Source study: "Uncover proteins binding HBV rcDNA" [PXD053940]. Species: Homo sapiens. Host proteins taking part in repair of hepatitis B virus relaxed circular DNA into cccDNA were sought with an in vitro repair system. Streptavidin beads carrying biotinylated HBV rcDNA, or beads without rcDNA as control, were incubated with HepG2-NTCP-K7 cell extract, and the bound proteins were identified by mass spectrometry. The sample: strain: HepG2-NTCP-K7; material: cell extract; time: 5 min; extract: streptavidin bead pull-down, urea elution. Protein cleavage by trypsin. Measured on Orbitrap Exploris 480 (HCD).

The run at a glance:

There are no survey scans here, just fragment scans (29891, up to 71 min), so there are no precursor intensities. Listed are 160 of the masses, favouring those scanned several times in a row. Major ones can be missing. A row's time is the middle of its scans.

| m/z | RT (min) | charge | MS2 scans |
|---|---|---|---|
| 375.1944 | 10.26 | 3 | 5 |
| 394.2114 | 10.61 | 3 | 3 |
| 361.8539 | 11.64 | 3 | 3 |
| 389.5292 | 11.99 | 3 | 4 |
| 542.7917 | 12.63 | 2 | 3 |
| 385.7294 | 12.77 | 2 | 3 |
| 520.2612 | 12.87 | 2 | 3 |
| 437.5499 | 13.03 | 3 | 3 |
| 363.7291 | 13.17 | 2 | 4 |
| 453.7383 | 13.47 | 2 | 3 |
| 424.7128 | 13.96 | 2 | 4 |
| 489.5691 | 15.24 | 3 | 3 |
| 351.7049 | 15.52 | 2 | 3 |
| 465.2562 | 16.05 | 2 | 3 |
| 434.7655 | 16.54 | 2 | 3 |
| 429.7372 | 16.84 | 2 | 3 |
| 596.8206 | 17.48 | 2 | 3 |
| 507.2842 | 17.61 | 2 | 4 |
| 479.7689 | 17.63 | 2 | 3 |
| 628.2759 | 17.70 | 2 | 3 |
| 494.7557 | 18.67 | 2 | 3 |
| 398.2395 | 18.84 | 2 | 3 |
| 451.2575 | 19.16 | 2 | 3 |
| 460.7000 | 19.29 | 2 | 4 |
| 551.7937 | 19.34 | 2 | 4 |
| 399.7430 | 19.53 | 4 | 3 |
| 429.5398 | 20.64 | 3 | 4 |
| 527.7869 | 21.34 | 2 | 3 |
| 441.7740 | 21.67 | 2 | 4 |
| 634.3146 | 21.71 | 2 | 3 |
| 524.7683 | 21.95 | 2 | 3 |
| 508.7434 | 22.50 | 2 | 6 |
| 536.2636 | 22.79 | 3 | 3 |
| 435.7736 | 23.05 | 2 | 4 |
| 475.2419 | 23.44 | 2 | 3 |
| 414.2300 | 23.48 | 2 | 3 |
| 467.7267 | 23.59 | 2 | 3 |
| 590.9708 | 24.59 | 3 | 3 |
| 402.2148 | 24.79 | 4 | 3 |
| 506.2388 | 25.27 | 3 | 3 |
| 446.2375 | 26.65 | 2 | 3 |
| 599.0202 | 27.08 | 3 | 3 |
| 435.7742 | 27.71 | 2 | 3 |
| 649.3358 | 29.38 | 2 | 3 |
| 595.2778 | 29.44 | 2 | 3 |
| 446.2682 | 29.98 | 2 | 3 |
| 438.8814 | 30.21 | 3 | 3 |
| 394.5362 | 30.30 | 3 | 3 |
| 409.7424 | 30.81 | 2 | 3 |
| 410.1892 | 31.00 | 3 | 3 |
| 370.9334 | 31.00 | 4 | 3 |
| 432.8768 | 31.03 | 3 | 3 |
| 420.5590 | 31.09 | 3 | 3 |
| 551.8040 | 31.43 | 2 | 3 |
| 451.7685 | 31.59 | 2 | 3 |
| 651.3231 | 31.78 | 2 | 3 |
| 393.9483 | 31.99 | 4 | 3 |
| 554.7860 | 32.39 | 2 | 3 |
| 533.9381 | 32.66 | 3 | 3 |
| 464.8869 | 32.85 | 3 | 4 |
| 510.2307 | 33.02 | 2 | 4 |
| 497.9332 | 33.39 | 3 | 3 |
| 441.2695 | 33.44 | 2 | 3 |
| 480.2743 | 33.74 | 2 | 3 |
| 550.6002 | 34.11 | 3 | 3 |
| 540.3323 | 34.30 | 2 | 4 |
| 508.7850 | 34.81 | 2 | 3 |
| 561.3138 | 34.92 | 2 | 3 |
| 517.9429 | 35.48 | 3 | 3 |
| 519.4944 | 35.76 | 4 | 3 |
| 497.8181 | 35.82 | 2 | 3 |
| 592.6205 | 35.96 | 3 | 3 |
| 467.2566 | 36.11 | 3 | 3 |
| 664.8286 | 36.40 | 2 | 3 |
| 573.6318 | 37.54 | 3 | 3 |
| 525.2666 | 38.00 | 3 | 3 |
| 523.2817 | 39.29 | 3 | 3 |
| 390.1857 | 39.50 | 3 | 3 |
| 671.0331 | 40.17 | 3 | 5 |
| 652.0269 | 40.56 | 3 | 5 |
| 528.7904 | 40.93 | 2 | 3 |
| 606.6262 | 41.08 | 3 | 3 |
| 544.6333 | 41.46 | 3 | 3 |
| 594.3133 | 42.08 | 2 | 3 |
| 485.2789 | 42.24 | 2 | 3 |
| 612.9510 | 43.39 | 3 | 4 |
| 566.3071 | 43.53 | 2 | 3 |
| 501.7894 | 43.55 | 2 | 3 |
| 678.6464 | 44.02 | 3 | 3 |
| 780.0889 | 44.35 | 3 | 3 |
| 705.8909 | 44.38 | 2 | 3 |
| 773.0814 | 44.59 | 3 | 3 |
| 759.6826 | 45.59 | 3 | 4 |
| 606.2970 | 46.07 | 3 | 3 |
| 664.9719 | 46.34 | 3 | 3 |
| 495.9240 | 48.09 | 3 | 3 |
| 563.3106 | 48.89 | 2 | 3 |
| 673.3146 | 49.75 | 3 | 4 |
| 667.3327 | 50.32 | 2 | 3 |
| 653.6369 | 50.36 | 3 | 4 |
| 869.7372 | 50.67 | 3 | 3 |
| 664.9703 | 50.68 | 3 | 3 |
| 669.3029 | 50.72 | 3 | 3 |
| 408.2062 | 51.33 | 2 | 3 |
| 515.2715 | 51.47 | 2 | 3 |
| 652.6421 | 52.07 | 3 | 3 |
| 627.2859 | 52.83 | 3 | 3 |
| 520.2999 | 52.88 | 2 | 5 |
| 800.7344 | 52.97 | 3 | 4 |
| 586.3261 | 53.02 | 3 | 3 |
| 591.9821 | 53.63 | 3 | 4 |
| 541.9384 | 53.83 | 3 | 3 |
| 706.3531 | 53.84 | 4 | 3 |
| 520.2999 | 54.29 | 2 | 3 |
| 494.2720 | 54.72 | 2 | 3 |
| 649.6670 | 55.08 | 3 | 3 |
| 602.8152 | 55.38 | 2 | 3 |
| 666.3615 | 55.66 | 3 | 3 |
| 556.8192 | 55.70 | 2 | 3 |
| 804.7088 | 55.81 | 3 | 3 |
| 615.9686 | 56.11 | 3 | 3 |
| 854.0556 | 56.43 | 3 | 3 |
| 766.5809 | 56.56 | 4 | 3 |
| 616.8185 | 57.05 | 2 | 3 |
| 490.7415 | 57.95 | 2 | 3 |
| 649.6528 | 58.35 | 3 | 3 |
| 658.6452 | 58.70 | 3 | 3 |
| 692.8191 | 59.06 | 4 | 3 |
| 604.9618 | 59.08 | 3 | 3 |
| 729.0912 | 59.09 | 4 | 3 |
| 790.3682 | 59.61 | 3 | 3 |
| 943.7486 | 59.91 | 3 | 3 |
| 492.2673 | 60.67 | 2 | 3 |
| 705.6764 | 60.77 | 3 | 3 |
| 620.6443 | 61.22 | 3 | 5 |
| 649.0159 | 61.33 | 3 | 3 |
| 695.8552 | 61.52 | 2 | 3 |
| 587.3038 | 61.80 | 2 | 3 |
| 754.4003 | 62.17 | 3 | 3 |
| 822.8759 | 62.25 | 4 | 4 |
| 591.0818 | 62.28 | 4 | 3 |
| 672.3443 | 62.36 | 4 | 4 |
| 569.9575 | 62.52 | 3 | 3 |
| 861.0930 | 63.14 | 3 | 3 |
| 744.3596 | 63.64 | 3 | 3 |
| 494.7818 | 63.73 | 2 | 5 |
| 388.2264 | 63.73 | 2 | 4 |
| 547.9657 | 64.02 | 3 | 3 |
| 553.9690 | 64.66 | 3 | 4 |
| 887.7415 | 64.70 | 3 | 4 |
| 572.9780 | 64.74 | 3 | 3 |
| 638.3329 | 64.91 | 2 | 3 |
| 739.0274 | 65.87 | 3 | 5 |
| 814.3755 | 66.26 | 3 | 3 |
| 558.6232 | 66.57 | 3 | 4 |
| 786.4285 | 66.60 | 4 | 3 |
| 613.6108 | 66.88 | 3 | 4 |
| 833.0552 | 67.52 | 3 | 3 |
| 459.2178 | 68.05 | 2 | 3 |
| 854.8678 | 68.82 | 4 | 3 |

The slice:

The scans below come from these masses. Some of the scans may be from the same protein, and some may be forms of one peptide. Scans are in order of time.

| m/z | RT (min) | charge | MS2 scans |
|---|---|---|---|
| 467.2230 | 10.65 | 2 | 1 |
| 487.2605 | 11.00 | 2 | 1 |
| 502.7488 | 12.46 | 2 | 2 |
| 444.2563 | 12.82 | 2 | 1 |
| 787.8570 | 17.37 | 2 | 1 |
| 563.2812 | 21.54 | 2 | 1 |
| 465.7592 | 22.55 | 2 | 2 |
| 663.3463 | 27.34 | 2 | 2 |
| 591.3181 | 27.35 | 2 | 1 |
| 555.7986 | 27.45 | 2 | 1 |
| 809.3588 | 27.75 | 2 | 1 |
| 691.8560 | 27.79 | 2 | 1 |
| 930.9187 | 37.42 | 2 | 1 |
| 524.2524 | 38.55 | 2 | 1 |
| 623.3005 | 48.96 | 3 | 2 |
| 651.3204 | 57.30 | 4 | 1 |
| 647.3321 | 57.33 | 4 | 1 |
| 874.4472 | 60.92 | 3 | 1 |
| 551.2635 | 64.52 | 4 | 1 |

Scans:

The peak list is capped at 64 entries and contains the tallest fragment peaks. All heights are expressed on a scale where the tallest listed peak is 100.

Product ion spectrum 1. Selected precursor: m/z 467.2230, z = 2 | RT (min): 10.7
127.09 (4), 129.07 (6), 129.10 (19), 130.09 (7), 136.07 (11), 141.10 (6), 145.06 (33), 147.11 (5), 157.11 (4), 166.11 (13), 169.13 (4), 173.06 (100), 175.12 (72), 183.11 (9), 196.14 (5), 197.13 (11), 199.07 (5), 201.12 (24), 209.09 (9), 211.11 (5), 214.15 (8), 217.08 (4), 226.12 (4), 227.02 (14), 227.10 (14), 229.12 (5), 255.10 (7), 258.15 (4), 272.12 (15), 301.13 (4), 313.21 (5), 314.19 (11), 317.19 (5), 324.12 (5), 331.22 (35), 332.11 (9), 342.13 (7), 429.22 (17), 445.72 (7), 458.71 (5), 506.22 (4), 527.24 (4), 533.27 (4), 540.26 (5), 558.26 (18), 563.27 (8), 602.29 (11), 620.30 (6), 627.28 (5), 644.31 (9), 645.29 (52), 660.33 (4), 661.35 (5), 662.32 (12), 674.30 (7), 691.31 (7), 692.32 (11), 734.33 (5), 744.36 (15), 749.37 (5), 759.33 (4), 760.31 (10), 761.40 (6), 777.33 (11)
Candidate peptides:
  (+43.01)-EVSEDRR (good, 90%)
From: Epiplakin (EPPK1, P58107)
What each peak is: a1 = 145.06 | y1-H2O = 157.11 | b1 = 173.06 | y1 = 175.12 | int. SE-H2O = 199.07 | int. SE = 217.08 | b2 = 272.12 | y2-H2O = 313.21 | y2-NH3 = 314.19 | y2 = 331.22 | int. SED = 332.11 | y3-NH3 = 429.22 | parent-NH3++ = 458.71 | y4-NH3 = 558.26 | y5-H2O = 644.31 | y5-NH3 = 645.29 | y5 = 662.32 | y6-NH3 = 744.36 | b6 = 759.33 | y6 = 761.40

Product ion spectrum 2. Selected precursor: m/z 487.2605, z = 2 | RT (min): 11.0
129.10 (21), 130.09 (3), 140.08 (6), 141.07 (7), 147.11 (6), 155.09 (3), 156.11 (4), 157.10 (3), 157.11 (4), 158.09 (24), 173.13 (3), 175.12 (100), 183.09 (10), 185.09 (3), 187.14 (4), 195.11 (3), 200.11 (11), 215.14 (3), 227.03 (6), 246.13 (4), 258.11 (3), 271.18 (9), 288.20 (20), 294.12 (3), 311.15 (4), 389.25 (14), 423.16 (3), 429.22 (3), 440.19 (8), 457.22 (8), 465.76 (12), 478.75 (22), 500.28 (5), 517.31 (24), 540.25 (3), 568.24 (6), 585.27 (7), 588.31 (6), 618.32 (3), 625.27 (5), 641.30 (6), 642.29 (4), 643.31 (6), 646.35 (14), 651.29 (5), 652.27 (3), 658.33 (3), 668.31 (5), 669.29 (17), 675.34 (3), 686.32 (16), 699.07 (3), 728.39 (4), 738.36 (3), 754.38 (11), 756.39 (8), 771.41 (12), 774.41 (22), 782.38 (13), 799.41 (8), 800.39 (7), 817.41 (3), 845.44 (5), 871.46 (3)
Candidate peptides:
  (+43.01)-RQEQTLR (good, 90%)
From: Epiplakin (EPPK1, P58107)
What each peak is: y1-H2O = 157.11 | y1-NH3 = 158.09 | y1 = 175.12 | int. TL-CO = 187.14 | b1 = 200.11 | int. TL = 215.14 | int. QE = 258.11 | y2-NH3 = 271.18 | y2 = 288.20 | b2-NH3 = 311.15 | y3 = 389.25 | a3 = 429.22 | b3-NH3 = 440.19 | b3 = 457.22 | parent-NH3++ = 478.75 | y4-NH3 = 500.28 | y4 = 517.31 | b4-NH3 = 568.24 | b4 = 585.27 | y5 = 646.35 | b5-H2O = 668.31 | b5-NH3 = 669.29 | b5 = 686.32 | y6-H2O = 756.39 | a6 = 771.41 | y6 = 774.41 | b6-NH3 = 782.38 | b6 = 799.41

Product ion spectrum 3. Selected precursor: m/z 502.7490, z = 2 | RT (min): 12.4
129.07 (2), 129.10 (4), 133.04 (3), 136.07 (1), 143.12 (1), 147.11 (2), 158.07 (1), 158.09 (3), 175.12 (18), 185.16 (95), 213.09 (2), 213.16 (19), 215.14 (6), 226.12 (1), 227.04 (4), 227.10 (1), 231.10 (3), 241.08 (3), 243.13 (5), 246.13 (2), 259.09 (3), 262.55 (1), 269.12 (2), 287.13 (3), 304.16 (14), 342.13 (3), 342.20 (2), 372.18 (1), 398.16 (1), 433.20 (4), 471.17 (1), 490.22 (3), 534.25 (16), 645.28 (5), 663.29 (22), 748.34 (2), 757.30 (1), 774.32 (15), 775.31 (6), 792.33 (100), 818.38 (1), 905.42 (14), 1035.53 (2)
Candidate peptides:
  VIEETEER (firm, 99%)
From: Epiplakin (EPPK1, P58107)
What each peak is: y1-NH3 = 158.09 | y1 = 175.12 | a2 = 185.16 | int. ET-H2O = 213.09 | b2 = 213.16 | int. IE-CO = 215.14 | int. ET = 231.10 | int. EE-H2O = 241.08 | int. IE = 243.13 | int. EE = 259.09 | y2-NH3 = 287.13 | y2 = 304.16 | b3 = 342.20 | y3 = 433.20 | y4 = 534.25 | y5-H2O = 645.28 | y5 = 663.29 | y6-H2O = 774.32 | y6-NH3 = 775.31 | y6 = 792.33 | y7 = 905.42

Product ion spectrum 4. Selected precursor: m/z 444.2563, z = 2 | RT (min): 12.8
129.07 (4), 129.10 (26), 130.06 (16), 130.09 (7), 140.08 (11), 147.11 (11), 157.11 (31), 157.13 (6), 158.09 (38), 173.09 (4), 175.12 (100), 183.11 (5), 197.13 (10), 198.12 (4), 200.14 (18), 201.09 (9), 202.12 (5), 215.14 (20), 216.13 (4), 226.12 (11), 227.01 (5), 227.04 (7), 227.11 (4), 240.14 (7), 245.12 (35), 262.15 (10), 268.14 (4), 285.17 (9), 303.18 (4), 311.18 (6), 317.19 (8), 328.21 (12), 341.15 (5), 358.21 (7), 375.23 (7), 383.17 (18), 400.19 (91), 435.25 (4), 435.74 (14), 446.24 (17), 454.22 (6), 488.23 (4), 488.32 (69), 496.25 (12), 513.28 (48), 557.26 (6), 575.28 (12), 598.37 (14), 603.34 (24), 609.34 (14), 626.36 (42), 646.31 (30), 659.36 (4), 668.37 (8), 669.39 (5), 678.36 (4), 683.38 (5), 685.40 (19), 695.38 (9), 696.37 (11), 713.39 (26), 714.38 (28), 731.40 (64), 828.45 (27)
Candidate peptides:
  RQDLLSR (firm, 99%)
From: Epiplakin (EPPK1, P58107)
What each peak is: y1-H2O = 157.11 | y1-NH3 = 158.09 | y1 = 175.12 | y2-NH3 = 245.12 | y2 = 262.15 | b2-NH3 = 268.14 | b2 = 285.17 | y3-NH3 = 358.21 | y3 = 375.23 | b3-NH3 = 383.17 | b3 = 400.19 | parent-H2O++ = 435.25 | parent-NH3++ = 435.74 | y4 = 488.32 | b4-NH3 = 496.25 | b4 = 513.28 | a5 = 598.37 | y5 = 603.34 | b5-NH3 = 609.34 | b5 = 626.36 | a6 = 685.40 | b6-H2O = 695.38 | b6-NH3 = 696.37 | b6 = 713.39 | y6-NH3 = 714.38 | y6 = 731.40

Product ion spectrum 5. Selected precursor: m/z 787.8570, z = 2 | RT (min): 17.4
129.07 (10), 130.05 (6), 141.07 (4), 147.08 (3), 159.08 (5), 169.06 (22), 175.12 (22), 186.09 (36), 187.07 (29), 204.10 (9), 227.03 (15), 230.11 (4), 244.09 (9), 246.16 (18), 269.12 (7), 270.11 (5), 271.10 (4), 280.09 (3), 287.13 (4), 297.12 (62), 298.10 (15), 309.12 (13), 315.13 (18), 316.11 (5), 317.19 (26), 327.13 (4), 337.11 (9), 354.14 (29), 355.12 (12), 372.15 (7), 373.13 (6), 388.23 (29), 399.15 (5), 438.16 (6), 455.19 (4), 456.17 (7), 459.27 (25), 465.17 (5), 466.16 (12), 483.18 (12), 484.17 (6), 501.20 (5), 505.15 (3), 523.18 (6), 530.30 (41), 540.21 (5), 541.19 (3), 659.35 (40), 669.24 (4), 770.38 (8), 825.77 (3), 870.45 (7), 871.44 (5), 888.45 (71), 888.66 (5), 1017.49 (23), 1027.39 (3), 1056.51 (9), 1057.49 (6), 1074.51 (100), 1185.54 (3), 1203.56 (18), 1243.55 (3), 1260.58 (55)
Candidate peptides:
  EGQGEGETQEAAAAAR (firm, 99%)
From: Epiplakin (EPPK1, P58107)
What each peak is: a2 = 159.08 | b2-H2O = 169.06 | y1 = 175.12 | int. GQ = 186.09 | b2 = 187.07 | int. TQ = 230.11 | int. GEG = 244.09 | y2 = 246.16 | a3 = 287.13 | b3-H2O = 297.12 | b3-NH3 = 298.10 | b3 = 315.13 | int. EGE = 316.11 | y3 = 317.19 | b4-H2O = 354.14 | b4-NH3 = 355.12 | b4 = 372.15 | int. GEGE = 373.13 | y4 = 388.23 | y5 = 459.27 | b5-H2O = 483.18 | b5 = 501.20 | y6 = 530.30 | b6-H2O = 540.21 | b6-NH3 = 541.19 | y7 = 659.35 | b7-H2O = 669.24 | y8-NH3 = 770.38 | y9-H2O = 870.45 | y9 = 888.45 | y10 = 1017.49 | b10-H2O = 1027.39 | y11-H2O = 1056.51 | y11-NH3 = 1057.49 | y11 = 1074.51 | y12-H2O = 1185.54 | y12 = 1203.56 | y13-NH3 = 1243.55 | y13 = 1260.58

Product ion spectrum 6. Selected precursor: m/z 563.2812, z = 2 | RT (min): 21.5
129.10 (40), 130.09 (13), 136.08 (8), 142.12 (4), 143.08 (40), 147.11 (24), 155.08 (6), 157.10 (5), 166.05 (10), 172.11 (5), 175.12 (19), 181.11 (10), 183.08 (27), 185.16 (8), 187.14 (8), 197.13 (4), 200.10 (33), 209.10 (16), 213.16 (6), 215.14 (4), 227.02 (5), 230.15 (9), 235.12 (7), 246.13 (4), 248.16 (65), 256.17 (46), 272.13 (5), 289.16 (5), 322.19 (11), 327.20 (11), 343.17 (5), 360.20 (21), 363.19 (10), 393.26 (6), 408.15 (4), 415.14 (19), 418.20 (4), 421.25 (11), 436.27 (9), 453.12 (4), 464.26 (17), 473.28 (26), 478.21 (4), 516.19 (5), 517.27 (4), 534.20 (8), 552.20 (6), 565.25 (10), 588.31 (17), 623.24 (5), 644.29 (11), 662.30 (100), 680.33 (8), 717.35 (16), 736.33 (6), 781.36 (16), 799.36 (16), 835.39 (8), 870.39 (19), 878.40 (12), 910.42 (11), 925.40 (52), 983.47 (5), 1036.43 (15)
Candidate peptides:
  (+43.01)-VLAHPSDDTK (good, 90%)
From: Epiplakin (EPPK1, P58107)
What each peak is: y1-H2O = 129.10 | y1-NH3 = 130.09 | b1 = 143.08 | y1 = 147.11 | int. AH-CO = 181.11 | int. AH = 209.10 | y2-H2O = 230.15 | int. HP = 235.12 | y2 = 248.16 | b2 = 256.17 | int. LAH = 322.19 | b3 = 327.20 | y3 = 363.19 | int. PSDD = 415.14 | a4 = 436.27 | b4 = 464.26 | y4 = 478.21 | y5 = 565.25 | y6-H2O = 644.29 | y6 = 662.30 | y7 = 799.36 | y8 = 870.39 | b8 = 878.40 | y9 = 983.47

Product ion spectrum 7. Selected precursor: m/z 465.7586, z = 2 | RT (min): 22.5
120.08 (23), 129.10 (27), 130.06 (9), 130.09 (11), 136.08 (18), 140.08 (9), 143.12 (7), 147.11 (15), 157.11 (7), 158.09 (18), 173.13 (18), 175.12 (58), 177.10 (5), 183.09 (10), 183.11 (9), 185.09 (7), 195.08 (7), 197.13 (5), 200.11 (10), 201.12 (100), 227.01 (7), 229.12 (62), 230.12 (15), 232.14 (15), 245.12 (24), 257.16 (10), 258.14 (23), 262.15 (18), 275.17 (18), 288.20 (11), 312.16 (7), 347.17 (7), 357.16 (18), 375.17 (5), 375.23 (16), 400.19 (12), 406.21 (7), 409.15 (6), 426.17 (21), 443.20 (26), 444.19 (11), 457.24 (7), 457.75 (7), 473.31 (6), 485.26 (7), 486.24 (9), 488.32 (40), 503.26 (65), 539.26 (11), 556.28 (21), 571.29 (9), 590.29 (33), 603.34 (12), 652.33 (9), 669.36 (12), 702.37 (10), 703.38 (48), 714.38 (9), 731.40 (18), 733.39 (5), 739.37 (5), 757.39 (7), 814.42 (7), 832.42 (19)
Compared with scan 4, the neutral mass is about 43.00 Da heavier. Shared peaks include scan 4's y1, y2, y3, y4, y5 and y6. Shifted by that mass: scan 4's b3 to 443.20, b4 to 556.28, b5 to 669.36.
Candidate peptides:
  (+43.01)-RQDLLSR (good, 90%)
From: Epiplakin (EPPK1, P58107)
What each peak is: y1-H2O = 157.11 | y1-NH3 = 158.09 | y1 = 175.12 | b1 = 200.11 | y2-NH3 = 245.12 | y2 = 262.15 | y3 = 375.23 | b3-NH3 = 426.17 | b3 = 443.20 | parent-NH3++ = 457.24 | parent-NH3++ 13C = 457.75 | y4 = 488.32 | b4-NH3 = 539.26 | b4 = 556.28 | y5 = 603.34 | b5-NH3 = 652.33 | b5 = 669.36 | y6-NH3 = 714.38 | y6 = 731.40 | b6-NH3 = 739.37

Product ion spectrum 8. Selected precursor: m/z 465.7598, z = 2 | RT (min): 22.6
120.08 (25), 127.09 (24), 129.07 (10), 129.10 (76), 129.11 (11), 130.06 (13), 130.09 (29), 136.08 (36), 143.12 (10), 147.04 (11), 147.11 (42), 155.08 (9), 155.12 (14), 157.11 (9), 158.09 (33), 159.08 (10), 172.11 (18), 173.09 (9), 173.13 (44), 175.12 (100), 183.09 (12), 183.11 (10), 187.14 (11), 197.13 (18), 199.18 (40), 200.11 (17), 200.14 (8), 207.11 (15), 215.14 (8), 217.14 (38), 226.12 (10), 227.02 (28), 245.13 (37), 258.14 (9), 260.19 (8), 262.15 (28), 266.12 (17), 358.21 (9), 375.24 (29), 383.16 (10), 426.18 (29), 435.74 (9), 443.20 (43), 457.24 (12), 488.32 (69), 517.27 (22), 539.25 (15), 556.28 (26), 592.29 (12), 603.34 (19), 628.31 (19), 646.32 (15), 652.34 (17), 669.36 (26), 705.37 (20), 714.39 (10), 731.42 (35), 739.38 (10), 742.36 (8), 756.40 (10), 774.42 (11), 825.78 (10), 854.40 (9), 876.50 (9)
Same precursor as scan 7 and at about the same time. The peaks in common include scan 7's b3, b4, b5, y1, y2, y3, y4 and y5.
Candidate peptides:
  (+43.01)-RQDLLSR (good, 85%)
From: Epiplakin (EPPK1, P58107)
What each peak is: immonium R = 129.11 | y1-H2O = 157.11 | y1-NH3 = 158.09 | y1 = 175.12 | b1 = 200.11 | y2-NH3 = 245.13 | y2 = 262.15 | y3-NH3 = 358.21 | y3 = 375.24 | b3-NH3 = 426.18 | b3 = 443.20 | parent-NH3++ = 457.24 | y4 = 488.32 | b4-NH3 = 539.25 | b4 = 556.28 | y5 = 603.34 | b5-NH3 = 652.34 | b5 = 669.36 | b6-NH3 = 739.38 | b6 = 756.40

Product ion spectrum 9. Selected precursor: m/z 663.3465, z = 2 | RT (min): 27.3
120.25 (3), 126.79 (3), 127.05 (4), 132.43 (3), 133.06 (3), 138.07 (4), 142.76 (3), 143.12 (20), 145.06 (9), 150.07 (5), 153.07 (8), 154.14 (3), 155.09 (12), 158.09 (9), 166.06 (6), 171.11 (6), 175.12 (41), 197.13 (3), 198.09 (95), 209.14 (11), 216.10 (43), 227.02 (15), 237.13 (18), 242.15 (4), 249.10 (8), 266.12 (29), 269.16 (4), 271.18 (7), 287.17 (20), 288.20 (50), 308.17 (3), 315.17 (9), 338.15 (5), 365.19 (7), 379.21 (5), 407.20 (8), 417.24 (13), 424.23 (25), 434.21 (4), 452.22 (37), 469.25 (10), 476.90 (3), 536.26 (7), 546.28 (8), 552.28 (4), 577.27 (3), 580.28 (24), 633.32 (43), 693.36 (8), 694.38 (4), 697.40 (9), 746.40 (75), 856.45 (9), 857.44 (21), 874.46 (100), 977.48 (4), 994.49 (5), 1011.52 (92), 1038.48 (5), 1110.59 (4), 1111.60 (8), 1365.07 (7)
Candidate peptides:
  GSAVHQLSEELR (firm, 99%)
From: Epiplakin (EPPK1, P58107)
What each peak is: b2-H2O = 127.05 | int. AV-CO = 143.12 | b2 = 145.06 | y1-NH3 = 158.09 | int. AV = 171.11 | y1 = 175.12 | b3-H2O = 198.09 | int. VH-CO = 209.14 | b3 = 216.10 | int. VH = 237.13 | int. QL = 242.15 | int. HQ = 266.12 | y2-NH3 = 271.18 | a4 = 287.17 | y2 = 288.20 | int. AVH = 308.17 | b4 = 315.17 | y6-NH3++ = 365.19 | int. HQL = 379.21 | y3 = 417.24 | a5 = 424.23 | b5-H2O = 434.21 | b5 = 452.22 | y4 = 546.28 | a6 = 552.28 | b6 = 580.28 | y5 = 633.32 | b7 = 693.36 | y6 = 746.40 | y7-H2O = 856.45 | y7-NH3 = 857.44 | y7 = 874.46 | y8-NH3 = 994.49 | y8 = 1011.52 | b10 = 1038.48 | y9 = 1110.59

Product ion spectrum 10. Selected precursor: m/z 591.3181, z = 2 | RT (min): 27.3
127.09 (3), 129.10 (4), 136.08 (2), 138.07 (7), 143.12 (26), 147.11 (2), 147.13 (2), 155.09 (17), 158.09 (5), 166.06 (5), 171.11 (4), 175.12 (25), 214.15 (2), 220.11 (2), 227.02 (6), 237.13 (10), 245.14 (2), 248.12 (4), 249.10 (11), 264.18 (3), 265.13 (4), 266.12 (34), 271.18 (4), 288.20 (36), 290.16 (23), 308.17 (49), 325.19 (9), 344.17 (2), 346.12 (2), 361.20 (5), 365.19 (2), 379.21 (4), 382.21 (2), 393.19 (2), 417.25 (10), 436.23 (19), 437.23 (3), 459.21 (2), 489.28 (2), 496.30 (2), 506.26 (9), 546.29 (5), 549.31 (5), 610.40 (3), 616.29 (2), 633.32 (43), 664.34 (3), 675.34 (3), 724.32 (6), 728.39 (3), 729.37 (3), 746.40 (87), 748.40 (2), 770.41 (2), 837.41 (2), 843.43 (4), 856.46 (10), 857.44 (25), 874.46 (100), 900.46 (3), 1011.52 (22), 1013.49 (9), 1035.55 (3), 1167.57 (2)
Compared with scan 9, the neutral mass is about 144.06 Da lighter. Shared peaks include scan 9's y1, y2, y3, y4, y5, y6, y7 and y8. Shifted by that mass: scan 9's b4 to 171.11 (b2 here), b5 to 308.17 (b3 here), b6 to 436.23 (b4 here), b7 to 549.31 (b5 here).
Candidate peptides:
  AVHQLSEELR (firm, 99%)
From: Epiplakin (EPPK1, P58107)
What each peak is: a2 = 143.12 | y1-NH3 = 158.09 | b2 = 171.11 | y1 = 175.12 | int. VH = 237.13 | int. HQ = 266.12 | y2-NH3 = 271.18 | y2 = 288.20 | b3-H2O = 290.16 | b3 = 308.17 | int. SEE = 346.12 | y6-NH3++ = 365.19 | int. HQL = 379.21 | y3 = 417.25 | b4 = 436.23 | int. LSEE = 459.21 | y4 = 546.29 | b5 = 549.31 | y5-NH3 = 616.29 | y5 = 633.32 | y6-H2O = 728.39 | y6-NH3 = 729.37 | y6 = 746.40 | y7-H2O = 856.46 | y7-NH3 = 857.44 | y7 = 874.46 | y8 = 1011.52

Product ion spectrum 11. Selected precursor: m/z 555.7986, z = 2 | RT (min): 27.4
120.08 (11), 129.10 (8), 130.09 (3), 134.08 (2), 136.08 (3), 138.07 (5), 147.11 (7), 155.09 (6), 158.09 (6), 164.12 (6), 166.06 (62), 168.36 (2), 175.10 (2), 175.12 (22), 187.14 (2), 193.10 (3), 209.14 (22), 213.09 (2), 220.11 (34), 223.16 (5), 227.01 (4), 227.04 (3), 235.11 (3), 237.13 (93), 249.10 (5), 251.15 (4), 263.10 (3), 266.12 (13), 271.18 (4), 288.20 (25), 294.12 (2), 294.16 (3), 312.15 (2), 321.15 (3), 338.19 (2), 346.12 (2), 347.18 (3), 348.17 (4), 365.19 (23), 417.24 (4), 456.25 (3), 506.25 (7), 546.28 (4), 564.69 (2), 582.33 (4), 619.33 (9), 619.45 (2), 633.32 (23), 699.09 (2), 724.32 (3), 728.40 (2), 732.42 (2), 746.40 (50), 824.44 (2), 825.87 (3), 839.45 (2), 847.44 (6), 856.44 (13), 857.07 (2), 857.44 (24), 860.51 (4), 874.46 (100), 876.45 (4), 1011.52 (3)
Compared with scan 10, this peptide measures about 71.04 Da lighter. The peaks in common include that scan's y1, y2, y3, y5, y6, y7 and y8. Moved by the same mass: scan 10's b3 to 237.13 (b2 here), b4 to 365.19 (b3 here).
Candidate peptides:
  VHQLSEELR (firm, 99%)
From: Epiplakin (EPPK1, P58107)
What each peak is: y1-NH3 = 158.09 | y1 = 175.12 | a2 = 209.14 | b2 = 237.13 | int. HQ = 266.12 | y2-NH3 = 271.18 | y2 = 288.20 | int. SEE = 346.12 | b3-H2O = 347.18 | b3-NH3 = 348.17 | b3 = 365.19 | y3 = 417.24 | y5 = 633.32 | y6-H2O = 728.40 | y6 = 746.40 | y7-H2O = 856.44 | y7-NH3 = 857.44 | y7 = 874.46 | y8 = 1011.52

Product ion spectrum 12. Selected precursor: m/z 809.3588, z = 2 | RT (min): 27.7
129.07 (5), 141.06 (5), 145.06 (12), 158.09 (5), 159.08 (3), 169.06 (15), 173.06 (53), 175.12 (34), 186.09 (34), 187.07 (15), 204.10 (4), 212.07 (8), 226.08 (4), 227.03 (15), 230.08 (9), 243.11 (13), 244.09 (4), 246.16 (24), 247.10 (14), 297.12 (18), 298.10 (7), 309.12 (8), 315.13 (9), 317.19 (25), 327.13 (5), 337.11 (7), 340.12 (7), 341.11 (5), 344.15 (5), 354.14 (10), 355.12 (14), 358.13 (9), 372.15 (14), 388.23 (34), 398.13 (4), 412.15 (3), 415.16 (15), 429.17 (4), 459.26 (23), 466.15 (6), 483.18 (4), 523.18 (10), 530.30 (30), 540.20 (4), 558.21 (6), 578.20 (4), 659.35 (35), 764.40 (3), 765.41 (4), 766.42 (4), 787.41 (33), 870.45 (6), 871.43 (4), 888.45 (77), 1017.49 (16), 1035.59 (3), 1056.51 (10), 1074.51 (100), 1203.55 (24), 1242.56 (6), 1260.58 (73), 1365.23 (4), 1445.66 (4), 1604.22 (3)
Against scan 5, the neutral mass is about 43.00 Da heavier. Recurring here: scan 5's y5, y6, y7, y9, y10, y11, y12 and y13. Shifted by that mass: scan 5's b2 to 230.08, b3 to 358.13, b4 to 415.16.
Candidate peptides:
  (+43.01)-EGQGEGETQEAAAAAR (good, 90%)
From: Epiplakin (EPPK1, P58107)
What each peak is: a1 = 145.06 | y1-NH3 = 158.09 | int. GE-CO = 159.08 | int. GE-H2O = 169.06 | b1 = 173.06 | y1 = 175.12 | int. GQ = 186.09 | int. GE = 187.07 | b2-H2O = 212.07 | int. GEG-H2O = 226.08 | b2 = 230.08 | int. GQG = 243.11 | int. GEG = 244.09 | y2 = 246.16 | int. QGE-H2O = 297.12 | int. QGE = 315.13 | y3 = 317.19 | b3-H2O = 340.12 | b3-NH3 = 341.11 | b3 = 358.13 | int. GQGE = 372.15 | y4 = 388.23 | b4-NH3 = 398.13 | b4 = 415.16 | y5 = 459.26 | y6 = 530.30 | y7 = 659.35 | y8 = 787.41 | y9-NH3 = 871.43 | y9 = 888.45 | y10 = 1017.49 | y11-H2O = 1056.51 | y11 = 1074.51 | y12 = 1203.55 | y13-H2O = 1242.56 | y13 = 1260.58 | y15 = 1445.66

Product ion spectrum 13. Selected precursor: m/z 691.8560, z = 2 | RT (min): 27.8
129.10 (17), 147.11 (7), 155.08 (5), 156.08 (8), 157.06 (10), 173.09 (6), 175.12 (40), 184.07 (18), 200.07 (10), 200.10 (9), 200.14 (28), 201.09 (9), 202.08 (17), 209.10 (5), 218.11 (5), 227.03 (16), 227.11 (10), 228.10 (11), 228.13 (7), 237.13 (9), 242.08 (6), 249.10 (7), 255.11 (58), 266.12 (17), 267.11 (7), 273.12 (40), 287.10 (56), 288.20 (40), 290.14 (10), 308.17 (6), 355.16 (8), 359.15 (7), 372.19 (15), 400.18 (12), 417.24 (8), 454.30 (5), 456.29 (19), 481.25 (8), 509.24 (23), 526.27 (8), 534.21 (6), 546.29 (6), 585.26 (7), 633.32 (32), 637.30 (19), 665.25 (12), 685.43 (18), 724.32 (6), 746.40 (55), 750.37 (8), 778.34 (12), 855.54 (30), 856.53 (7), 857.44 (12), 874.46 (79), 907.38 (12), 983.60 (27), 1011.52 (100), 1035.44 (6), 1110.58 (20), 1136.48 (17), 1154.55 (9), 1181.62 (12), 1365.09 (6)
Compared with scan 9, this peptide measures about 57.02 Da heavier. Recurring here: scan 9's y2, y3, y4, y5, y6, y7, y8 and y9. Shifted by that mass: scan 9's b2 to 202.08, b3 to 273.12, b4 to 372.19, b5 to 509.24, b6 to 637.30.
Candidate peptides:
  (+57.02)-GSAVHQLSEELR (fair, 75%)
From: Epiplakin (EPPK1, P58107), if the peptide is right
What each peak is: y1 = 175.12 | b2-H2O = 184.07 | b2 = 202.08 | int. VH = 237.13 | b3-H2O = 255.11 | int. HQ = 266.12 | b3 = 273.12 | y2 = 288.20 | int. AVH = 308.17 | b4 = 372.19 | y3 = 417.24 | a5 = 481.25 | b5 = 509.24 | y4 = 546.29 | y5 = 633.32 | b6 = 637.30 | y6 = 746.40 | y7-NH3 = 857.44 | y7 = 874.46 | y8 = 1011.52 | y9 = 1110.58 | y10 = 1181.62

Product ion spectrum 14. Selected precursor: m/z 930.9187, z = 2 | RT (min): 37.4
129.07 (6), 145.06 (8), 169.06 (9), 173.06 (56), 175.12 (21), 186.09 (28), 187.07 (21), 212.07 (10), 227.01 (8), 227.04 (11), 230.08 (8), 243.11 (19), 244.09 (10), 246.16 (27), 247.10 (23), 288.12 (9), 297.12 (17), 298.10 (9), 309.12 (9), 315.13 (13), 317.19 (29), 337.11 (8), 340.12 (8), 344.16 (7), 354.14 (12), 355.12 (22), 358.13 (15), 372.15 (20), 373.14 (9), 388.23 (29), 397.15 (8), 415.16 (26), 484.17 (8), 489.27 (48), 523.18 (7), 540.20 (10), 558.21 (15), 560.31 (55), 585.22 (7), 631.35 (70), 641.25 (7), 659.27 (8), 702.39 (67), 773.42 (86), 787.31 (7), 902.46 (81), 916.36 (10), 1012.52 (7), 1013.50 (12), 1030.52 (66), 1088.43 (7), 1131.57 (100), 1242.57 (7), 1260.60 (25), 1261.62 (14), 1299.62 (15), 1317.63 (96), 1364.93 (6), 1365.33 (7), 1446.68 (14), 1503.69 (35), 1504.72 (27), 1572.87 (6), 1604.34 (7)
Candidate peptides:
  (+43.01)-EGQGEGETQEAAAATAAAR (good, 90%)
From: Epiplakin (EPPK1, P58107)
What each peak is: a1 = 145.06 | int. GE-H2O = 169.06 | b1 = 173.06 | y1 = 175.12 | int. GQ = 186.09 | int. GE = 187.07 | b2-H2O = 212.07 | b2 = 230.08 | int. GQG = 243.11 | int. GEG = 244.09 | y2 = 246.16 | int. GET = 288.12 | int. QGE-H2O = 297.12 | int. QGE = 315.13 | y3 = 317.19 | b3-H2O = 340.12 | b3 = 358.13 | int. GQGE = 372.15 | int. GEGE = 373.14 | y4 = 388.23 | b4-H2O = 397.15 | b4 = 415.16 | y5 = 489.27 | y6 = 560.31 | y7 = 631.35 | y8 = 702.39 | y9 = 773.42 | y10 = 902.46 | y11-H2O = 1012.52 | y11-NH3 = 1013.50 | y11 = 1030.52 | y12 = 1131.57 | y14-H2O = 1299.62 | y14 = 1317.63 | y15 = 1446.68 | y16 = 1503.69

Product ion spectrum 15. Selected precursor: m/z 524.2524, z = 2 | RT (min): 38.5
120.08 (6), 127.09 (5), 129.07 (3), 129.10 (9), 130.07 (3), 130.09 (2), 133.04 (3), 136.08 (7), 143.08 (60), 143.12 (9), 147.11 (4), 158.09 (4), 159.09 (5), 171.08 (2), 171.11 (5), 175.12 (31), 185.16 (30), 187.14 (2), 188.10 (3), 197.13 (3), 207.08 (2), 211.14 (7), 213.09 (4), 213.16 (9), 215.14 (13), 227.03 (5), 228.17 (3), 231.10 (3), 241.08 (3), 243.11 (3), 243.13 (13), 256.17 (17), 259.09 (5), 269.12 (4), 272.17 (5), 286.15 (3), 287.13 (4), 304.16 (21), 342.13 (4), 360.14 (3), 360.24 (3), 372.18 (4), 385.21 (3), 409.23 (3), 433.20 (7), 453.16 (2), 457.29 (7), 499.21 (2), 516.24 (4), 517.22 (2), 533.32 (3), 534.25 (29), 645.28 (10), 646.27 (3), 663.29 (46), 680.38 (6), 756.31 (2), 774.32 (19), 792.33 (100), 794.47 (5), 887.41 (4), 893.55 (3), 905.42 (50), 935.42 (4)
Relative to scan 3, this peptide measures about 43.01 Da heavier. Shared peaks include that scan's y1, y2, y3, y4, y5, y6 and y7. Moved by the same mass: scan 3's b2 to 256.17, b3 to 385.21.
Candidate peptides:
  (+43.01)-VIEETEER (good, 90%)
From: Epiplakin (EPPK1, P58107)
What each peak is: b1 = 143.08 | y1-NH3 = 158.09 | y1 = 175.12 | int. ET-H2O = 213.09 | int. IE-CO = 215.14 | a2 = 228.17 | int. ET = 231.10 | int. EE-H2O = 241.08 | int. IE = 243.13 | b2 = 256.17 | int. EE = 259.09 | y2-H2O = 286.15 | y2-NH3 = 287.13 | y2 = 304.16 | int. EET-H2O = 342.13 | int. EET = 360.14 | int. IEE = 372.18 | b3 = 385.21 | y3 = 433.20 | y4-H2O = 516.24 | y4-NH3 = 517.22 | y4 = 534.25 | y5-H2O = 645.28 | y5 = 663.29 | y6-H2O = 774.32 | y6 = 792.33 | y7-H2O = 887.41 | y7 = 905.42

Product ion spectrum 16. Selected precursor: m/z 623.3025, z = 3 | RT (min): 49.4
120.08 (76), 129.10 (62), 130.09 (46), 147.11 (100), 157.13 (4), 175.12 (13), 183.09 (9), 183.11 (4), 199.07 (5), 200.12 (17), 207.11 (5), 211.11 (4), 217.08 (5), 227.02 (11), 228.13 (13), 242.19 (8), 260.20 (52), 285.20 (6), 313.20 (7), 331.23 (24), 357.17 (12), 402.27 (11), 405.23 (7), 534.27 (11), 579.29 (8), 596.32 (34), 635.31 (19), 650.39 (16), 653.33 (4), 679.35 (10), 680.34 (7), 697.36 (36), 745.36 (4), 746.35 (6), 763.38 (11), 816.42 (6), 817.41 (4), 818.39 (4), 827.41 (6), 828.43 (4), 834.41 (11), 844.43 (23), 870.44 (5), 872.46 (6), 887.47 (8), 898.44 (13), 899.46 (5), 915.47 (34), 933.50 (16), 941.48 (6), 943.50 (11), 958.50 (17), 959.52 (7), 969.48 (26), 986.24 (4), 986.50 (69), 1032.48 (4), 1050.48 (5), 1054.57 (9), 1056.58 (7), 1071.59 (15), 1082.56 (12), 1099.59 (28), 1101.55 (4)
Candidate peptides:
  LNEVQSFSEAQTEMVR (firm, 99%)
From: Endosome-associated-trafficking regulator 1 (ENTR1, Q96C92)
What each peak is: immonium F = 120.08 | y1 = 175.12 | b2-NH3 = 211.11 | b2 = 228.13 | b3 = 357.17 | y3 = 405.23 | y4 = 534.27 | y5 = 635.31 | b6-H2O = 653.33 | y6-H2O = 745.36 | y6-NH3 = 746.35 | y6 = 763.38 | b7 = 818.39 | y7 = 834.41 | y9-H2O = 1032.48 | y9 = 1050.48

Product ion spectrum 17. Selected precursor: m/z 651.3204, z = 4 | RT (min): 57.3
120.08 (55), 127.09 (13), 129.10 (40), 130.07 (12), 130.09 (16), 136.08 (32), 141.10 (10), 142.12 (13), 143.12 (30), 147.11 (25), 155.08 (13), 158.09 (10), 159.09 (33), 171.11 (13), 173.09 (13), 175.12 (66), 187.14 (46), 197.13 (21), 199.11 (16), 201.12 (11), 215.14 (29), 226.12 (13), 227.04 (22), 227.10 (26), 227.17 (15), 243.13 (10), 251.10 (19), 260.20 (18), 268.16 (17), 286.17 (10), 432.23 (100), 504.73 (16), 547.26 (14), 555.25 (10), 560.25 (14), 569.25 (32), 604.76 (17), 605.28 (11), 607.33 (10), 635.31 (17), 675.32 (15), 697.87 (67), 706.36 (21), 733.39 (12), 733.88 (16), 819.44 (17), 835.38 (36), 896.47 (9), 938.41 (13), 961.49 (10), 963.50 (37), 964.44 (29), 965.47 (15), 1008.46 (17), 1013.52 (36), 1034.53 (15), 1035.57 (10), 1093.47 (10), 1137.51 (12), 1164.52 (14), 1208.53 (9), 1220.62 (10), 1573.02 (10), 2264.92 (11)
Candidate peptides:
  LTAIIEEAEEAPGARPQLQDAWR and a calcium ion in place of two protons (+37.947 Da), position not fixed by the fragments (tentative, 40%)
From: Epiplakin (EPPK1, P58107), if the peptide is right
What each peak is: int. PG-CO = 127.09 | int. PG = 155.08 | y1-NH3 = 158.09 | immonium W = 159.09 | int. TA = 173.09 | y1 = 175.12 | a2 = 187.14 | b2-H2O = 197.13 | b2 = 215.14 | int. PQ = 226.12 | int. II = 227.17 | b3-H2O = 268.16 | b3 = 286.17 | y3 = 432.23 | y4 = 547.26 | int. PGARPQ = 607.33 | y5 = 675.32 | y12++ = 697.87 | y13++ = 733.39 | y13++ 13C = 733.88 | b16-NH3++ = 835.38 | b9 = 1008.46 | y8 = 1013.52 | b11 = 1208.53

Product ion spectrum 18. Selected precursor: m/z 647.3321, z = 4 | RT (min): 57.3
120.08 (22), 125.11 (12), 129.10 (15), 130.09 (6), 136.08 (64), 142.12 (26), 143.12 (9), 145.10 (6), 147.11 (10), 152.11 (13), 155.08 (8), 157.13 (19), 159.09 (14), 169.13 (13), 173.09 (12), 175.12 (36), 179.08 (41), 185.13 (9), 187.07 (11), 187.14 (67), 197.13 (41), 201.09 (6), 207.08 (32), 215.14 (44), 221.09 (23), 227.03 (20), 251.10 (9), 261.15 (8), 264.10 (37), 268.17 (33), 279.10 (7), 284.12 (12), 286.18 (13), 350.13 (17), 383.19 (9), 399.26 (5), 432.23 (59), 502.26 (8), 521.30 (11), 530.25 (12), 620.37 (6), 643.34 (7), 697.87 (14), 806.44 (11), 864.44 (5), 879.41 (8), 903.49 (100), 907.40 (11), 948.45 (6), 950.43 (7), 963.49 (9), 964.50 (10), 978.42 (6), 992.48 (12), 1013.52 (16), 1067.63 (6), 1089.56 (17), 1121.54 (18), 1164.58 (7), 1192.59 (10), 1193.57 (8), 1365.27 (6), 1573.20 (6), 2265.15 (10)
Candidate peptides:
  LTAIIEEAEEAPGARPQLQDAWR with a sodium ion in place of a proton (+21.982 Da) (unlocalised) (tentative, 40%)
From: Epiplakin (EPPK1, P58107), if the peptide is right
What each peak is: immonium W = 159.09 | y1 = 175.12 | a2 = 187.14 | b2-H2O = 197.13 | b2 = 215.14 | b3-H2O = 268.17 | b3 = 286.18 | b4 = 399.26 | y3 = 432.23 | y12++ = 697.87 | b9 = 992.48 | y8 = 1013.52 | b10 = 1121.54

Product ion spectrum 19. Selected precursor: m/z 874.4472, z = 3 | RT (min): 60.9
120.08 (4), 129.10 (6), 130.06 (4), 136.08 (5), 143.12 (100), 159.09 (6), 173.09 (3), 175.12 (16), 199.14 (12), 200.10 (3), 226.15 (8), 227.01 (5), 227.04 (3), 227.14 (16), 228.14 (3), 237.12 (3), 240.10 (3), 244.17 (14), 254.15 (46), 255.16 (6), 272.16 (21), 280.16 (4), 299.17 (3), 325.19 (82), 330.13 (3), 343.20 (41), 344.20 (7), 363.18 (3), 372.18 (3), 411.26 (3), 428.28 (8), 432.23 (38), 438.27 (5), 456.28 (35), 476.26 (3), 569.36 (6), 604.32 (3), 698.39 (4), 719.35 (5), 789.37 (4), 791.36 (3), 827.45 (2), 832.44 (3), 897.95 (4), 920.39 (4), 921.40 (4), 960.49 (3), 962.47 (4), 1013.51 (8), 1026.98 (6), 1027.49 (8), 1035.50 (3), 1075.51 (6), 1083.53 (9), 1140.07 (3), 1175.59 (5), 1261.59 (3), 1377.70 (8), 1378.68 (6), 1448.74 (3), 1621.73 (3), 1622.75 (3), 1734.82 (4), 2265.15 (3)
Candidate peptides:
  (+57.02)-LTAIIEEAEEAPGARPQLQDAWR (tentative, 40%)
From: Epiplakin (EPPK1, P58107), if the peptide is right
What each peak is: a1 = 143.12 | immonium W = 159.09 | int. TA = 173.09 | y1 = 175.12 | a2 = 244.17 | b2-H2O = 254.15 | b2 = 272.16 | b3-H2O = 325.19 | int. EEA = 330.13 | b3 = 343.20 | int. IEE = 372.18 | a4 = 428.28 | y3 = 432.23 | b4-H2O = 438.27 | b4 = 456.28 | b5 = 569.36 | b7 = 827.45 | y16++ = 897.95 | y17++ = 962.47 | y8 = 1013.51 | y18++ = 1026.98 | y19++ = 1083.53 | y20++ = 1140.07 | y21++ = 1175.59 | y12-NH3 = 1377.70 | y13-NH3 = 1448.74

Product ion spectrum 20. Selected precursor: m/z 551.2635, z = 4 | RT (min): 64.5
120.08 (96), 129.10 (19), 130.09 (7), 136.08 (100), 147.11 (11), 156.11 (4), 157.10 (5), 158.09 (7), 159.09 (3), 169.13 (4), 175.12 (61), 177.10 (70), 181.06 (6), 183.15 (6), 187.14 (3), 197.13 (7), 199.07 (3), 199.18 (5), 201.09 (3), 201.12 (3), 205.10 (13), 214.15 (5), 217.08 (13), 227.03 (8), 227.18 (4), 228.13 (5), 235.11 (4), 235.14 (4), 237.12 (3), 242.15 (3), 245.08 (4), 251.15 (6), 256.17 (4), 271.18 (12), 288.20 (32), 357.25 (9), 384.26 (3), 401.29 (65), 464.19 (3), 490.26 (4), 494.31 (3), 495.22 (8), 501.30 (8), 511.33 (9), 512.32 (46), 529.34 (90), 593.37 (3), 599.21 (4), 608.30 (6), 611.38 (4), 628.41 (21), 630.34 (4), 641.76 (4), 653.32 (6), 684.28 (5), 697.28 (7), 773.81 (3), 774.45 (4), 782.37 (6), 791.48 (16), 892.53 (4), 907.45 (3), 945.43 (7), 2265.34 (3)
Candidate peptides:
  GFFDPNTHENLTYVQLLR with a calcium ion in place of two protons (+37.947 Da); the site is not settled (good, 90%)
From: Epiplakin (EPPK1, P58107)
What each peak is: immonium F = 120.08 | immonium Y = 136.08 | y1-NH3 = 158.09 | y1 = 175.12 | a2 = 177.10 | int. LL-CO = 199.18 | b2 = 205.10 | int. QL-CO = 214.15 | int. LL = 227.18 | int. NL = 228.13 | int. QL = 242.15 | y2-NH3 = 271.18 | y2 = 288.20 | y3-NH3 = 384.26 | y3 = 401.29 | y8-H2O++ = 494.31 | y4-H2O = 511.33 | y4-NH3 = 512.32 | y4 = 529.34 | b10++ = 599.21 | y5-NH3 = 611.38 | y5 = 628.41 | b12-H2O++ = 697.28 | y6-NH3 = 774.45 | y6 = 791.48 | y7 = 892.53

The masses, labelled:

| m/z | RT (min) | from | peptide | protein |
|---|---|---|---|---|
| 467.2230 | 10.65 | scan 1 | (+43.01)-EVSEDRR | EPPK1 |
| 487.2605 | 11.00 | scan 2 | (+43.01)-RQEQTLR | EPPK1 |
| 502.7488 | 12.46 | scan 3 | VIEETEER | EPPK1 |
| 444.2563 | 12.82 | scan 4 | RQDLLSR | EPPK1 |
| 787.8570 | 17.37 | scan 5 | EGQGEGETQEAAAAAR | EPPK1 |
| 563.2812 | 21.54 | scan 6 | (+43.01)-VLAHPSDDTK | EPPK1 |
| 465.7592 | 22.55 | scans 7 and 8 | (+43.01)-RQDLLSR | EPPK1 |
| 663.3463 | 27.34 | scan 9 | GSAVHQLSEELR | EPPK1 |
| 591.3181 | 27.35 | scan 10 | AVHQLSEELR | EPPK1 |
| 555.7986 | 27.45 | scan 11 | VHQLSEELR | EPPK1 |
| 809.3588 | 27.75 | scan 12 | (+43.01)-EGQGEGETQEAAAAAR | EPPK1 |
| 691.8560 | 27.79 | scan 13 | (+57.02)-GSAVHQLSEELR (uncertain) | EPPK1, if the peptide is right |
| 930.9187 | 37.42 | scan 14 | (+43.01)-EGQGEGETQEAAAATAAAR | EPPK1 |
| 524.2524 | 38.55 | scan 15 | (+43.01)-VIEETEER | EPPK1 |
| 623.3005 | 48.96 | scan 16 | LNEVQSFSEAQTEMVR | ENTR1 |
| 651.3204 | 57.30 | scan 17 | LTAIIEEAEEAPGARPQLQDAWR plus a calcium ion in place of two protons (+37.947 Da), site not determined (only a guess) | EPPK1, if the peptide is right |
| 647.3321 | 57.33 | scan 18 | LTAIIEEAEEAPGARPQLQDAWR with a sodium ion in place of a proton (+21.982 Da) (unlocalised) (only a guess) | EPPK1, if the peptide is right |
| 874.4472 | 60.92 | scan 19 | (+57.02)-LTAIIEEAEEAPGARPQLQDAWR (only a guess) | EPPK1, if the peptide is right |
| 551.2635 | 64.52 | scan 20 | GFFDPNTHENLTYVQLLR plus a calcium ion in place of two protons (+37.947 Da), site not determined | EPPK1 |

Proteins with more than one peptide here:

- Scans 1, 2, 3, 4, 5, 6, 7, 8, 9, 10, 11, 12, 14, 15 and 20: 11 peptides of Epiplakin (EPPK1, P58107). These scans cover residues 2385-2402, 2421-2432, 2462-2474, 2635-2641, 2697-2704, 3150-3165, 3681-3699 and 4510-4519 of its 5088 residues. Scans 13, 17, 18 and 19 may belong here too.